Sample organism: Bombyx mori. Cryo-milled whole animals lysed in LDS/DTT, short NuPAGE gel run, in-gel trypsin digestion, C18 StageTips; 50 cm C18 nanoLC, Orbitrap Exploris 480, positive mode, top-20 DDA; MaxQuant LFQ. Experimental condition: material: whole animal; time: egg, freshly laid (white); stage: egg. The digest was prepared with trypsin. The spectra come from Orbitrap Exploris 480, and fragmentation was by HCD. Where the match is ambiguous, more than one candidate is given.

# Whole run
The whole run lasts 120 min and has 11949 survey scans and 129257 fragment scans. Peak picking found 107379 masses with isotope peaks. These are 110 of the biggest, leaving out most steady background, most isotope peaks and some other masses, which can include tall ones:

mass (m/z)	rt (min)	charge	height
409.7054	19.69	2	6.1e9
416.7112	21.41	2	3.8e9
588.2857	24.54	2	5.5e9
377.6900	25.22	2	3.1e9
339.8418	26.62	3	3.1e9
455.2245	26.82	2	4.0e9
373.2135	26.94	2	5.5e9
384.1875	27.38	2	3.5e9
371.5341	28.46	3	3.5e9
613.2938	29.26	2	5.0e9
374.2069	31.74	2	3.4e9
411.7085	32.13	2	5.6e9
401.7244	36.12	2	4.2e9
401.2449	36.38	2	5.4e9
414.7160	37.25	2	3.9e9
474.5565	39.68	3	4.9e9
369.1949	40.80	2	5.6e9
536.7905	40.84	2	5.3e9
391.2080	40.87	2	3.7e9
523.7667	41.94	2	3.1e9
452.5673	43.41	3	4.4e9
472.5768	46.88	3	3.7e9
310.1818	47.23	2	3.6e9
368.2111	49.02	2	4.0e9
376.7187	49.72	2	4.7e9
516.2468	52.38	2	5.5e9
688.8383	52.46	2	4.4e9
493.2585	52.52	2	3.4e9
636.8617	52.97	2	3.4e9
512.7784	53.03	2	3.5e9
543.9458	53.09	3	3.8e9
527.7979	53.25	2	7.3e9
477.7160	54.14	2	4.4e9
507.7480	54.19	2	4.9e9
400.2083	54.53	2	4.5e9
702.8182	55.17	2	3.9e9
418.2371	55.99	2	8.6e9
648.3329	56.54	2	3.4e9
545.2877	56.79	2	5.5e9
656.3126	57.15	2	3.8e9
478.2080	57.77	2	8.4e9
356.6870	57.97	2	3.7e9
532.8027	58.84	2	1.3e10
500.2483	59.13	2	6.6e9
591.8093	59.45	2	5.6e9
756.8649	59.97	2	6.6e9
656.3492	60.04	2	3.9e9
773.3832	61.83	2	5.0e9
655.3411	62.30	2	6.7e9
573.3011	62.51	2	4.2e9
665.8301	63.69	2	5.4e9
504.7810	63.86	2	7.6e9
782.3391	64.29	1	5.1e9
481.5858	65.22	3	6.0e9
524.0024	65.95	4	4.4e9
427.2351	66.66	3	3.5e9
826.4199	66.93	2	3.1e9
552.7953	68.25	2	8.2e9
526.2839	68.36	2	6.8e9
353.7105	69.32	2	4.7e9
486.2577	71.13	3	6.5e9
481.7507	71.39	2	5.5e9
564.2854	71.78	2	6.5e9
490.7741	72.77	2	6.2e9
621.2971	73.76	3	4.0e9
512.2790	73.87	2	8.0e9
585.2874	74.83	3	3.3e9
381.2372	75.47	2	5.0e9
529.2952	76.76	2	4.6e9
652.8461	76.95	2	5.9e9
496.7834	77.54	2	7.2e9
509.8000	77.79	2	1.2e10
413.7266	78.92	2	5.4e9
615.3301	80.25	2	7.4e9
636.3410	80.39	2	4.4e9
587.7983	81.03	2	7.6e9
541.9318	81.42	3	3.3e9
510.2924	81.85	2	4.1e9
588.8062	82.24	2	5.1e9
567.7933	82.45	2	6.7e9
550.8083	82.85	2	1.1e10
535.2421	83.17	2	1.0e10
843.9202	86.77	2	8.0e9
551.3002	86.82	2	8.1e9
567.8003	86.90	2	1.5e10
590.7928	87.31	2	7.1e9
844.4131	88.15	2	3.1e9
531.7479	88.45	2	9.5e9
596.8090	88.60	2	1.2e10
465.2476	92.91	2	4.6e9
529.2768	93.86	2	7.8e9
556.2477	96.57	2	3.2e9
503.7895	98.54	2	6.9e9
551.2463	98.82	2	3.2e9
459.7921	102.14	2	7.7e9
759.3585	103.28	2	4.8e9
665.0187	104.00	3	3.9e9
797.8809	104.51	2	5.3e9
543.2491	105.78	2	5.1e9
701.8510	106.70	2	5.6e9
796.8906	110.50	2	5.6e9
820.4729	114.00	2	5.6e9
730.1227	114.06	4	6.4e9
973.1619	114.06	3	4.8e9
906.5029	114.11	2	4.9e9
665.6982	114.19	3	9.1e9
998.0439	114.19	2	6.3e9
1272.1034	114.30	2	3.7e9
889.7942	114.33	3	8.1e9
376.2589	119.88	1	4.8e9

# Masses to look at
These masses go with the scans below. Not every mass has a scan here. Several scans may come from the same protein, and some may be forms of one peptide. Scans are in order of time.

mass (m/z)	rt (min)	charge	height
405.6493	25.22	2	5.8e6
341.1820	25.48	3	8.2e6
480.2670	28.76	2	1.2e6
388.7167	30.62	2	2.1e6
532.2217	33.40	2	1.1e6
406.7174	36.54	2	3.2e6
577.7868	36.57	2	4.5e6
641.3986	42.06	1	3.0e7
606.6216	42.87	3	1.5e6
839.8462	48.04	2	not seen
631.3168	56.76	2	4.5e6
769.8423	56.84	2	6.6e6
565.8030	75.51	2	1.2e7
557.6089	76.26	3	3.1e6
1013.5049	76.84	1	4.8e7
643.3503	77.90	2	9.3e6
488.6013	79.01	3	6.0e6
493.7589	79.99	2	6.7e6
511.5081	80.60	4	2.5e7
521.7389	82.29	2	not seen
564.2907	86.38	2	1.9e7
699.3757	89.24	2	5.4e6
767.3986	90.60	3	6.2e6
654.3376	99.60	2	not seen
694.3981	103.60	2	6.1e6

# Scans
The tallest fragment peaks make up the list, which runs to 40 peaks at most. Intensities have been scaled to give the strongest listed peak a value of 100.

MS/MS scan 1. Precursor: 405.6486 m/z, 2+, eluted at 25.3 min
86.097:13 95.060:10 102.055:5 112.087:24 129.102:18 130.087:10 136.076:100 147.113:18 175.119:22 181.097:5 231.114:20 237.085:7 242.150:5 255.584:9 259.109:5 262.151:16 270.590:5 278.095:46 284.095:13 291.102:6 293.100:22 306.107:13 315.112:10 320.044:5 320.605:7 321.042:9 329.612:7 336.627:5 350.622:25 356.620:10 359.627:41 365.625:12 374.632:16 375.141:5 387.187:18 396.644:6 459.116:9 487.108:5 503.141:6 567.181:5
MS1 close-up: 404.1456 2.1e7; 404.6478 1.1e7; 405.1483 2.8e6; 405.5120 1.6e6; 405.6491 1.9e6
Identified fragments: nothing assigned
Proposed peptide: no reliable match

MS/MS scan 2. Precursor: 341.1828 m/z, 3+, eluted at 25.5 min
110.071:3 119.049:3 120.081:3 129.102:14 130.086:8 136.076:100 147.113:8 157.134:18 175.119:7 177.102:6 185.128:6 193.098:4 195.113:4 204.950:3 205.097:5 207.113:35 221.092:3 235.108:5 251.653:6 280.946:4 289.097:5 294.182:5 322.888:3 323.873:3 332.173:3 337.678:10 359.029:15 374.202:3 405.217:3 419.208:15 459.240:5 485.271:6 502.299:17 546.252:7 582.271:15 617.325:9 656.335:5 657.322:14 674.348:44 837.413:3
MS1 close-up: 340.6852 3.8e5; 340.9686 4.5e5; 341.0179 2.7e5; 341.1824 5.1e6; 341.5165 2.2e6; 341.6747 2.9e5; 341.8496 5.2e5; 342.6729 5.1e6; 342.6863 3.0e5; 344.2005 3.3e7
Identified fragments:
175.119	y1
674.348	y5
337.678	y5^2+
837.413	y6
419.208	y6^2+
185.128	b2
656.335	y5-H2O
657.322	y5-NH3
157.134	a2
207.113	internal AY-CO
235.108	internal AY
136.076	imm. Y
Proposed peptide: IAYEIQER
Posterior probability: 70%

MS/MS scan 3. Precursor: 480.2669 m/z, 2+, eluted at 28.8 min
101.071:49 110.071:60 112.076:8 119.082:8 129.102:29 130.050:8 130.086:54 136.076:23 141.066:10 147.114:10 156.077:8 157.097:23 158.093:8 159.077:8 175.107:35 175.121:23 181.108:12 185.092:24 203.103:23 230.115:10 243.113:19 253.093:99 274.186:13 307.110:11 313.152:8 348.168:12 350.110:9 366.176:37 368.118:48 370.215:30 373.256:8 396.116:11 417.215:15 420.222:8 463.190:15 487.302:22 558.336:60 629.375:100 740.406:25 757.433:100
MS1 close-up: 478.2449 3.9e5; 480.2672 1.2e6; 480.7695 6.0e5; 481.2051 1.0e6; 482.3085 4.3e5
Identified fragments:
175.121	y1
274.186	y2
373.256	y3
487.302	y4
558.336	y5
629.375	y6
757.433	y7
203.103	b2
158.093	y1-NH3
740.406	y7-NH3
185.092	b2-H2O
313.152	b3-H2O
175.107	a2
230.115	internal TQ
101.071	imm. Q
Proposed peptide: TTQAANVVR
Posterior probability: 99%

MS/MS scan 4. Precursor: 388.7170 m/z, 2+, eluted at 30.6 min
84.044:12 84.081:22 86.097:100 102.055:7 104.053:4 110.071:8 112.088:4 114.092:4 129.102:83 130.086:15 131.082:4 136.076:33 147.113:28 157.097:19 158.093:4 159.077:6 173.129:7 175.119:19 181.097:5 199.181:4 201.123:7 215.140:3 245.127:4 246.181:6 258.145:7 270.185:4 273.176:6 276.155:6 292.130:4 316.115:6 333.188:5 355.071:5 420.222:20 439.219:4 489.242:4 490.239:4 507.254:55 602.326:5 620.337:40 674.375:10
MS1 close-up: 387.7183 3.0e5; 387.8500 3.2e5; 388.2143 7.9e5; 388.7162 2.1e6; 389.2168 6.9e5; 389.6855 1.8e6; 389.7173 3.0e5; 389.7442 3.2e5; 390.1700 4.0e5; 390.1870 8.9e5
Identified fragments:
175.119	y1
333.188	y3
420.222	y4
507.254	y5
620.337	y6
157.097	b2
270.185	b3
158.093	y1-NH3
245.127	y2-NH3
489.242	y5-H2O
129.102	a2
131.082	internal SA-CO
159.077	internal SA
173.129	internal LS-CO
201.123	internal LS
86.097	imm. L/I
112.088	imm. R-NH3
Proposed peptide: GVLSSASR
Posterior probability: 99%

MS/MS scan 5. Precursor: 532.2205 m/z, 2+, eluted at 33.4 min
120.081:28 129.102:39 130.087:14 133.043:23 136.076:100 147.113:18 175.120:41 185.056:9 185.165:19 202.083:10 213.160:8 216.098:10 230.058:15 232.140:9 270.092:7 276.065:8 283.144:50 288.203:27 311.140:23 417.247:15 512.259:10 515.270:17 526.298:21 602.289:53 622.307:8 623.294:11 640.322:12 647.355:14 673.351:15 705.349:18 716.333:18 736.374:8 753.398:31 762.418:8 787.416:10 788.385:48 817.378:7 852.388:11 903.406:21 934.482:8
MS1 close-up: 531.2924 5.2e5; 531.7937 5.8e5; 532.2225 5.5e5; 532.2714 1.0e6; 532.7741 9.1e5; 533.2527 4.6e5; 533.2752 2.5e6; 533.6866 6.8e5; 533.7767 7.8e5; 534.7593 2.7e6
Identified fragments:
175.120	y1
673.351	y5
788.385	y6
903.406	y7
276.065	b2
133.043	a1
Proposed peptide: C(+57.02)DDHM(+15.99)ITR
Posterior probability: 65%

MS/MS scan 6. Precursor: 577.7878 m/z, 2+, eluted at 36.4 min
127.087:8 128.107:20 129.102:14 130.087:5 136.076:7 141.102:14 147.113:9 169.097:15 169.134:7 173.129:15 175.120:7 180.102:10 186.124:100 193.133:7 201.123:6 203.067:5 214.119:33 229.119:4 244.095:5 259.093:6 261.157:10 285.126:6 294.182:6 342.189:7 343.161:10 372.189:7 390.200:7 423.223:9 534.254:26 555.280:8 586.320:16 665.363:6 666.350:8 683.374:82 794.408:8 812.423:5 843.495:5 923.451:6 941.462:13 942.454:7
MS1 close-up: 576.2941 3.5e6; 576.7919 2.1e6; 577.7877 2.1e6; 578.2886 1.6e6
Identified fragments:
147.113	y1
261.157	y2
390.200	y3
586.320	y5
683.374	y6
342.189	y6^2+
812.423	y7
941.462	y8
214.119	b2
343.161	b3
129.102	y1-H2O
130.087	y1-NH3
372.189	y3-H2O
665.363	y6-H2O
666.350	y6-NH3
794.408	y7-H2O
923.451	y8-H2O
186.124	a2
201.123	internal VE-CO
229.119	internal VE
244.095	internal EN
259.093	internal EE
294.182	internal PPV
423.223	internal EPPV
Proposed peptide: NVEEPPVENK
Posterior probability: 99%

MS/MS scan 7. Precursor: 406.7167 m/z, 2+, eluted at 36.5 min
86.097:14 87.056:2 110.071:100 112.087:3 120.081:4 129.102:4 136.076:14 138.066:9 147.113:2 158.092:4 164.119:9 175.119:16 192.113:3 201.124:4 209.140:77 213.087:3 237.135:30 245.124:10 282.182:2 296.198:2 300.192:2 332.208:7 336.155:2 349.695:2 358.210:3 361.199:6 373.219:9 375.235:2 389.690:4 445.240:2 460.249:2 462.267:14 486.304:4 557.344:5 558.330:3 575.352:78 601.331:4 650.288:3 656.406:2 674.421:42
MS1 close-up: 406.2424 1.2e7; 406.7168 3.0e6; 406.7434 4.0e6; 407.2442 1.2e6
Identified fragments:
175.119	y1
373.219	y3
486.304	y4
601.331	y5
349.695	y6^2+
158.092	y1-NH3
87.056	a1
86.097	imm. L/I
112.087	imm. R-NH3
Proposed peptide: NPDIPTR
Posterior probability: 90%
Probable co-eluting peptide: HVLSISR, charge 2, m/z 406.24; its peaks: b2 237.135, y3 375.235, y4 462.267, y5 575.352, y6 674.421

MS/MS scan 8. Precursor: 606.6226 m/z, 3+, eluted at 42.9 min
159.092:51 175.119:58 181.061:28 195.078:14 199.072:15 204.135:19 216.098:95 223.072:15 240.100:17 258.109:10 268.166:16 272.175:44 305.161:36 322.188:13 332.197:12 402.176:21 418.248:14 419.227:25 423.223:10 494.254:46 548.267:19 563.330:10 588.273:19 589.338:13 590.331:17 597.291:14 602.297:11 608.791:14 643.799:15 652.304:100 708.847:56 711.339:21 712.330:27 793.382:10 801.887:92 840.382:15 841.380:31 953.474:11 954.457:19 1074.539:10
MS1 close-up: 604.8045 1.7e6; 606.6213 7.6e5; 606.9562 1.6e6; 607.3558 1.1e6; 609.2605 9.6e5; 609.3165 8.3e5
Identified fragments:
175.119	y1
272.175	y2
322.188	y6^2+
494.254	y9^2+
608.791	y11^2+
652.304	y12^2+
708.847	y13^2+
801.887	y14^2+
216.098	b2
402.176	b3
602.297	b5
643.799	y12-NH3^2+
793.382	y14-NH3^2+
199.072	b2-NH3
159.092	imm. W
Proposed peptide: SQWISNDNTEGSARPR
Posterior probability: 99%

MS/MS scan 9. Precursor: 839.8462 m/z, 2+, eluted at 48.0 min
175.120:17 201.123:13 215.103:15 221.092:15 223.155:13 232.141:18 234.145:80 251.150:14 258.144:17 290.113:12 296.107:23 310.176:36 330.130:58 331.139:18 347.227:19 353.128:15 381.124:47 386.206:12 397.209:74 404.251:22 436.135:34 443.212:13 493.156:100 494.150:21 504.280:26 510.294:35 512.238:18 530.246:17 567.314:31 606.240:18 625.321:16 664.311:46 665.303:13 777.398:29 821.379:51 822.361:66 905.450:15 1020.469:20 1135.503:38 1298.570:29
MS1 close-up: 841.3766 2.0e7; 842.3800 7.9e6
Identified fragments:
504.280	y4
664.311	y5
777.398	y6
905.450	y7
1020.469	y8
1135.503	y9
1298.570	y10
221.092	b2
381.124	b3
258.144	y2-NH3
386.206	y3-NH3
353.128	a3
Proposed peptide: YGC(+57.02)YDDQLC(+57.02)TQQK
Posterior probability: 99%

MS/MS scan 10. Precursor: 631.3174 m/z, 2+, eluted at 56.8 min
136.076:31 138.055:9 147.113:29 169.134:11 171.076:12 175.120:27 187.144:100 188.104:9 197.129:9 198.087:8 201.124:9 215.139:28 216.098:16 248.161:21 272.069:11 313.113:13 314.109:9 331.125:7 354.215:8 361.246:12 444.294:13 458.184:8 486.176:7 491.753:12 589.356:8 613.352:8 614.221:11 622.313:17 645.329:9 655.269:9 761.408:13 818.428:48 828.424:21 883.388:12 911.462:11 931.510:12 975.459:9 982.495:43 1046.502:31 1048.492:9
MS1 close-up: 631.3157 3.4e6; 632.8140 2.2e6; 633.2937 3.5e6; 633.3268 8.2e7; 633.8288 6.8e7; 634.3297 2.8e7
Identified fragments:
147.113	y1
248.161	y2
361.246	y3
589.356	y5
761.408	y7
818.428	y8
931.510	y9
216.098	b2
331.125	b3
198.087	b2-H2O
313.113	b3-H2O
655.269	b7-H2O
883.388	b9-H2O
188.104	a2
622.313	prec-H2O^2+
Proposed peptide: QSDLGGDVELTK
Posterior probability: 99%

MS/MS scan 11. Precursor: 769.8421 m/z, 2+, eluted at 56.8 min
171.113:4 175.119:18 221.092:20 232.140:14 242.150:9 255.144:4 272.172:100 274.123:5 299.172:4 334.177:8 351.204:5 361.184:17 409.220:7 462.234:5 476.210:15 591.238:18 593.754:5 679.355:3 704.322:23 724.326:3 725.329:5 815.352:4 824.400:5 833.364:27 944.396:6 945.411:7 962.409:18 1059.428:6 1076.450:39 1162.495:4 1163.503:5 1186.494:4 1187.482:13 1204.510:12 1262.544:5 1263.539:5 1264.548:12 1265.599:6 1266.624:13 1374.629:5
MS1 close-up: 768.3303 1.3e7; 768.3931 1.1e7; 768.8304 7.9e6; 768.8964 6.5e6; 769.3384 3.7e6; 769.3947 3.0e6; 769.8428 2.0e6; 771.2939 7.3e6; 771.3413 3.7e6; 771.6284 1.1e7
Identified fragments:
175.119	y1
232.140	y2
361.184	y3
476.210	y4
591.238	y5
704.322	y6
833.364	y7
962.409	y8
1076.450	y9
1204.510	y10
221.092	b2
334.177	b3
462.234	b4
815.352	y7-H2O
944.396	y8-H2O
1059.428	y9-NH3
1186.494	y10-H2O
1187.482	y10-NH3
593.754	y10-H2O^2+
171.113	internal GL
242.150	internal LQ
299.172	internal GLQ
Proposed peptide: YGLQNEELDDEGR via the M+1 peak
Posterior probability: 99%

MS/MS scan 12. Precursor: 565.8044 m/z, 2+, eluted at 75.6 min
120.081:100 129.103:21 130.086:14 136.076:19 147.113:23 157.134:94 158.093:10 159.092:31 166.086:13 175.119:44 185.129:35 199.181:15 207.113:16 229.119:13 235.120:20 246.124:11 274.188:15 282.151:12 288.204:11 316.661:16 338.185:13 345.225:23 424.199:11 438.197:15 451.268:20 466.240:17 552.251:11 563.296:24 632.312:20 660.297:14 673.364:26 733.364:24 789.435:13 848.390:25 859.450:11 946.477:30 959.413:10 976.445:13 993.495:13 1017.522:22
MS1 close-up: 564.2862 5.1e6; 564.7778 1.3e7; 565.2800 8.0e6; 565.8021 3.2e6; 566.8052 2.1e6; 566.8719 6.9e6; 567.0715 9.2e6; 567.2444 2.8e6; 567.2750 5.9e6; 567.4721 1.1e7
Identified fragments:
175.119	y1
288.204	y2
345.225	y3
673.364	y6
859.450	y7
946.477	y8
1017.522	y9
185.129	b2
158.093	y1-NH3
157.134	a2
159.092	imm. W
Proposed peptide: IASWNVDGIR
Posterior probability: 99%

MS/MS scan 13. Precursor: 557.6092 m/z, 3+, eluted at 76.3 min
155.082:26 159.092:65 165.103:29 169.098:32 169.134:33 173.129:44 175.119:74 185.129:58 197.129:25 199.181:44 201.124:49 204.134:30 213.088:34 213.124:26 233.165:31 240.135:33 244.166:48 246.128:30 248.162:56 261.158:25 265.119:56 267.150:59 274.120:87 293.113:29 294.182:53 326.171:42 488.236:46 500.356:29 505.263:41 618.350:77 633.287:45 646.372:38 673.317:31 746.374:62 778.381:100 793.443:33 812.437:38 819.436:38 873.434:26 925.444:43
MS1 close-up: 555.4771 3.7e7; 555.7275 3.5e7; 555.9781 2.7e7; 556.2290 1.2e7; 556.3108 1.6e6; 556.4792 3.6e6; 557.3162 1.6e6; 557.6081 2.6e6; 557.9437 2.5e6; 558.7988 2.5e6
Identified fragments:
248.162	y2
505.263	y4
618.350	y5
778.381	y6
925.444	y7
293.113	b2
633.287	b5
746.374	b6
488.236	y4-NH3
265.119	a2
326.171	internal PDI
Proposed peptide: YEKPDIFC(+57.02)LQETK
Posterior probability: 99%

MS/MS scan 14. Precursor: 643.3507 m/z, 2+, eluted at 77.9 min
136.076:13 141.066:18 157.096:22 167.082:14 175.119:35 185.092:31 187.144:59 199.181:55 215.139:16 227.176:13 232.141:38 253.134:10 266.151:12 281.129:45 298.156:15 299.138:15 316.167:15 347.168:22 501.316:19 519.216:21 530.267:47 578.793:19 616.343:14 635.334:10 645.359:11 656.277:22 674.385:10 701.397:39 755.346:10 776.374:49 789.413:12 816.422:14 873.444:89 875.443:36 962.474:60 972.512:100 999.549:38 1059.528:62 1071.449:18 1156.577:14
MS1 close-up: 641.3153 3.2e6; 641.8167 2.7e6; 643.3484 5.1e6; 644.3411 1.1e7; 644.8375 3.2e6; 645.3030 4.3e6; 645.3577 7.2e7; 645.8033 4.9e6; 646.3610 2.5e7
Identified fragments:
175.119	y1
501.316	y4
616.343	y5
776.374	y6
875.443	y7
962.474	y8
1059.528	y9
530.267	y9^2+
227.176	b2
199.181	a2
Proposed peptide: LIPSVC(+57.02)DNVIR
Posterior probability: 99%

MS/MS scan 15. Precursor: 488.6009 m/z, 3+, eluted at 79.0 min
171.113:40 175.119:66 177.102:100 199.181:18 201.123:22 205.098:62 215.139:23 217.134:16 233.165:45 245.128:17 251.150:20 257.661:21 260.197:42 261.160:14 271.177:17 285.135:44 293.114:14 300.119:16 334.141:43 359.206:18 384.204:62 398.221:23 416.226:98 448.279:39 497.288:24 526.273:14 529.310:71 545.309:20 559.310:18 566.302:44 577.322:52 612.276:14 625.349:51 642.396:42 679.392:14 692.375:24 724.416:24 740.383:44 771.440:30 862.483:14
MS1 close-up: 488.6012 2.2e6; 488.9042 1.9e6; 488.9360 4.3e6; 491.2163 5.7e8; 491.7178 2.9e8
Identified fragments:
260.197	y2
448.279	y4
577.322	y5
740.383	y6
384.204	b3
497.288	b4
625.349	b5
724.416	b6
559.310	y5-H2O
398.221	internal FHL
Proposed peptide: VFHLQVYESTLK
Posterior probability: 99%

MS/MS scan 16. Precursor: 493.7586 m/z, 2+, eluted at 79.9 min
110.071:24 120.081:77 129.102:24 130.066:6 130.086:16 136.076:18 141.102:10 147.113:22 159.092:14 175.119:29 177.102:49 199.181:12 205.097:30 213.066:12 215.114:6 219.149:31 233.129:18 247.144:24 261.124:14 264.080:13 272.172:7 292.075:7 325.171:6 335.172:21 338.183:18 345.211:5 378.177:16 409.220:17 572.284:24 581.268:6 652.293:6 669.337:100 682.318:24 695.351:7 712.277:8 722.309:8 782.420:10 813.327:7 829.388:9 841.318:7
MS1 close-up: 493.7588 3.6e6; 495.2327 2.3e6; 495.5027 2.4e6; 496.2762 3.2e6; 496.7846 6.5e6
Identified fragments:
175.119	y1
409.220	y3
572.284	y4
669.337	y5
335.172	y5^2+
782.420	y6
205.097	b2
177.102	a2
233.129	internal PY-CO
261.124	internal PY
120.081	imm. F
136.076	imm. Y
Proposed peptide: GFLPYYAR
Posterior probability: 99%

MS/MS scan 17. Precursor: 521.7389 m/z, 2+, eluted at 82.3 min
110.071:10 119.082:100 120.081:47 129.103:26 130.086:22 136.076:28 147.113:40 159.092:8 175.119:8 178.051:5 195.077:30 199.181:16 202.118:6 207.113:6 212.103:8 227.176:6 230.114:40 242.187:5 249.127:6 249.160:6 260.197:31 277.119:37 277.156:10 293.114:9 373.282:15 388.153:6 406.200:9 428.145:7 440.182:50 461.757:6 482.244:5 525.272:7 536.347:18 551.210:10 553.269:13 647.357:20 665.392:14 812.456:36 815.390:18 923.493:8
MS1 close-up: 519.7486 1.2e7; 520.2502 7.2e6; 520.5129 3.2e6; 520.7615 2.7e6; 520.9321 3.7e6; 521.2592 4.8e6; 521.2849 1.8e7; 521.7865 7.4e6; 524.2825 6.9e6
Identified fragments:
147.113	y1
260.197	y2
230.114	b2
129.103	y1-H2O
130.086	y1-NH3
242.187	y2-H2O
212.103	b2-H2O
202.118	a2
120.081	imm. F
Proposed peptide: QTFDMC(+57.02)LK
Posterior probability: 35%

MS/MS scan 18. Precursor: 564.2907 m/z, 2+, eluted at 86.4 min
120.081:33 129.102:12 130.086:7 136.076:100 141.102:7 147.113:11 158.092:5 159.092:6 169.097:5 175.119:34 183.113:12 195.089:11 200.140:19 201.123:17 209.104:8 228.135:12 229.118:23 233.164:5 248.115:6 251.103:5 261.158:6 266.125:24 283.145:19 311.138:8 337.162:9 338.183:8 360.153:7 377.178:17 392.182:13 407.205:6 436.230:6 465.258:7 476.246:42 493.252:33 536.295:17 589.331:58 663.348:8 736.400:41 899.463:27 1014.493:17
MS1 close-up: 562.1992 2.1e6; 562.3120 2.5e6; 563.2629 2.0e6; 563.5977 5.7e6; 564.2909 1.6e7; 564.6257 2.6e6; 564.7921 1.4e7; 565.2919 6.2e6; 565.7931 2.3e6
Identified fragments:
175.119	y1
377.178	y3
476.246	y4
589.331	y5
736.400	y6
899.463	y7
1014.493	y8
229.118	b2
392.182	b3
158.092	y1-NH3
360.153	y3-NH3
201.123	a2
233.164	internal FI-CO
261.158	internal FI
283.145	internal YF-CO
311.138	internal YF
120.081	imm. F
136.076	imm. Y
Proposed peptide: LDYFIVSDR
Posterior probability: 99%

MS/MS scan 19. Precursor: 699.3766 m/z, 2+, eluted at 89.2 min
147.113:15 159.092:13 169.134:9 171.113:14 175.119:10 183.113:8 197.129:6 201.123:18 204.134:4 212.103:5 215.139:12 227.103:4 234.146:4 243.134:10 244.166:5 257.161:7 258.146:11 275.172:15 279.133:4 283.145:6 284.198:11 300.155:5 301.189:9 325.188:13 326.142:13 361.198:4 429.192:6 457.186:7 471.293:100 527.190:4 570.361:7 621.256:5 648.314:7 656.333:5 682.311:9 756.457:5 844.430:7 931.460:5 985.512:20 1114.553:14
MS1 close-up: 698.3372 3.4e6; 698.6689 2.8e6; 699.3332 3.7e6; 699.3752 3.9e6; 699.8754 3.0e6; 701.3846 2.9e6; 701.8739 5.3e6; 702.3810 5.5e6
Identified fragments:
147.113	y1
275.172	y2
471.293	y4
570.361	y5
985.512	y9
1114.553	y10
171.113	b2
284.198	b3
257.161	y2-H2O
258.146	y2-NH3
169.134	internal VP-CO
197.129	internal VP
215.139	internal IE-CO
243.134	internal IE
300.155	internal IEG
325.188	internal PVQ
159.092	imm. W
Proposed peptide: GLIEGGDWVPVQK
Posterior probability: 99%

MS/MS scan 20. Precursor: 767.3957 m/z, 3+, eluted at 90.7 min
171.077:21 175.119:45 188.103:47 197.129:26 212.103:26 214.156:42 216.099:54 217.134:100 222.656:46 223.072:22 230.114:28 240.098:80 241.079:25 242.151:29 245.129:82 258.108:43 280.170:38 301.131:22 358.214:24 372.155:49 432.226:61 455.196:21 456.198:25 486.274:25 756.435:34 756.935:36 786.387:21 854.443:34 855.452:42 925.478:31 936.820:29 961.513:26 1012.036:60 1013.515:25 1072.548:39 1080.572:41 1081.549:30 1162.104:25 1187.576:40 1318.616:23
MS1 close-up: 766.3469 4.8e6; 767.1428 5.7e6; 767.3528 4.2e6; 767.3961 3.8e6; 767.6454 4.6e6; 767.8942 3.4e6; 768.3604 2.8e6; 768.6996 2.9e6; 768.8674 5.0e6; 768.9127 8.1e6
Identified fragments: nothing assigned
Proposed peptide: unknown

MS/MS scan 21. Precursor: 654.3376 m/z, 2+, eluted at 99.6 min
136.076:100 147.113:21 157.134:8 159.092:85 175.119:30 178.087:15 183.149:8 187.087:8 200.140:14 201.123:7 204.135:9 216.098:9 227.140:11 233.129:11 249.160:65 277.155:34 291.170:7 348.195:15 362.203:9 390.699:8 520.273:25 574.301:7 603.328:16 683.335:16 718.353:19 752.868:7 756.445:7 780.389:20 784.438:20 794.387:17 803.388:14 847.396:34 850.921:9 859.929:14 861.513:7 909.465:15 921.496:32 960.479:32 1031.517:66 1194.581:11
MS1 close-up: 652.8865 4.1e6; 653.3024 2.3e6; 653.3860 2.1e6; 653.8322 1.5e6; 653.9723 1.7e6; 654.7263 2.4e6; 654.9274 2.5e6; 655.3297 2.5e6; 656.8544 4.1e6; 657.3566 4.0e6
Identified fragments:
175.119	y1
603.328	y4
718.353	y5
847.396	y6
960.479	y7
1031.517	y8
1194.581	y9
277.155	b2
348.195	b3
249.160	a2
136.076	imm. Y
159.092	imm. W
Proposed peptide: LYALEDELWR
Posterior probability: 99%

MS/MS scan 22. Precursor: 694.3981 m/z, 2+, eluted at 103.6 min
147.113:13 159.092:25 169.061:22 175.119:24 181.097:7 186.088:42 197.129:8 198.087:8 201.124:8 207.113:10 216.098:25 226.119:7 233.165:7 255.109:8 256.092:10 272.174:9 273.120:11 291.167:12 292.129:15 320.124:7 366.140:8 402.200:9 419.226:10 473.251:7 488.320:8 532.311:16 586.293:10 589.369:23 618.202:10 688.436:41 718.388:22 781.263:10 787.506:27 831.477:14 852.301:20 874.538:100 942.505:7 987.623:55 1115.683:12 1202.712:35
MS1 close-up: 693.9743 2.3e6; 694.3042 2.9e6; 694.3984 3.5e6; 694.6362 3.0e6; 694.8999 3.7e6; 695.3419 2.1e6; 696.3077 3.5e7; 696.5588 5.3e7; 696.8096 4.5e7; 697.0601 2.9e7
Identified fragments:
175.119	y1
488.320	y4
589.369	y5
688.436	y6
787.506	y7
874.538	y8
987.623	y9
1115.683	y10
1202.712	y11
186.088	b2
273.120	b3
169.061	b2-NH3
255.109	b3-H2O
256.092	b3-NH3
198.087	internal QS-H2O
201.124	internal LS
216.098	internal QS
Proposed peptide: GQSQLSVVTSLLR
Posterior probability: 99%

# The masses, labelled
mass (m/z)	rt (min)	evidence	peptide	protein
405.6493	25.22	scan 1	unlabelled	-
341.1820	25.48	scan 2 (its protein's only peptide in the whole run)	IAYEIQER (uncertain)	GRIP domain-containing protein (A0A8R1WID6), if the peptide is right (rests on one peptide)
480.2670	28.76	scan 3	TTQAANVVR	Uncharacterized protein (A0A8R1WGU3)
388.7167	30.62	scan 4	GVLSSASR	Uncharacterized protein (A0A8R1WGU3)
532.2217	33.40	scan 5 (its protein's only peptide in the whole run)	C(+57.02)DDHM(+15.99)ITR (uncertain)	Ubiquitin carboxyl-terminal hydrolase (A0A8R2APL7), if the peptide is right (rests on one peptide)
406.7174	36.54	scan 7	NPDIPTR	Uncharacterized protein (A0A8R1WGU3)
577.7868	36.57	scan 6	NVEEPPVENK	DNA-(apurinic or apyrimidinic site) endonuclease (A0A8R1WKP2)
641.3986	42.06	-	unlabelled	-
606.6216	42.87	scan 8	SQWISNDNTEGSARPR	Uncharacterized protein (A0A8R1WGU3)
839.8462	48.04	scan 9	YGC(+57.02)YDDQLC(+57.02)TQQK	Uncharacterized protein (A0A8R1WGU3)
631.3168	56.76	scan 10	QSDLGGDVELTK	Uncharacterized protein (A0A8R1WGU3)
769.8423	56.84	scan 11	YGLQNEELDDEGR via the M+1 peak	DNA-(apurinic or apyrimidinic site) endonuclease (A0A8R1WKP2)
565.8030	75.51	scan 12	IASWNVDGIR	DNA-(apurinic or apyrimidinic site) endonuclease (A0A8R1WKP2)
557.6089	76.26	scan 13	YEKPDIFC(+57.02)LQETK	DNA-(apurinic or apyrimidinic site) endonuclease (A0A8R1WKP2)
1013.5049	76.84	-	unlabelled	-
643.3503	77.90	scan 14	LIPSVC(+57.02)DNVIR	DNA-(apurinic or apyrimidinic site) endonuclease (A0A8R1WKP2)
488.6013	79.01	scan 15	VFHLQVYESTLK	Uncharacterized protein (A0A8R1WGU3)
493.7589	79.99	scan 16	GFLPYYAR	Mitochondrial 2-oxoglutarate/malate carrier protein (A0A8R2AL72)
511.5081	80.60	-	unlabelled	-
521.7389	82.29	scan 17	QTFDMC(+57.02)LK (only a guess)	AAA+ ATPase domain-containing protein (A0A8R2M0X5), if the peptide is right
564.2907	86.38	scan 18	LDYFIVSDR	DNA-(apurinic or apyrimidinic site) endonuclease (A0A8R1WKP2)
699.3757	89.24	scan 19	GLIEGGDWVPVQK	Uncharacterized protein (A0A8R1WGU3)
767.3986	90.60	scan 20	unlabelled	-
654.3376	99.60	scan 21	LYALEDELWR	Uncharacterized protein (A0A8R1WGU3)
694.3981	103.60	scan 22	GQSQLSVVTSLLR	Mitochondrial 2-oxoglutarate/malate carrier protein (A0A8R2AL72)

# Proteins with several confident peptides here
- Scans 3, 4, 7, 8, 9, 10, 15, 19 and 21: 9 peptides of Uncharacterized protein (A0A8R1WGU3). These scans cover residues 28-37, 46-57, 224-240, 292-304, 413-424, 427-439, 509-524 and 531-537 of its 640 residues.
- Scans 6, 11, 12, 13, 14 and 18: 6 peptides of DNA-(apurinic or apyrimidinic site) endonuclease (101739740, A0A8R1WKP2). These scans cover residues 86-95, 373-382, 395-407, 451-463 and 588-607 of its 632 residues.
- Scans 16 and 22: 2 peptides of Mitochondrial 2-oxoglutarate/malate carrier protein (101740913, A0A8R2AL72). These scans cover residues 241-253 and 263-270 of its 293 residues.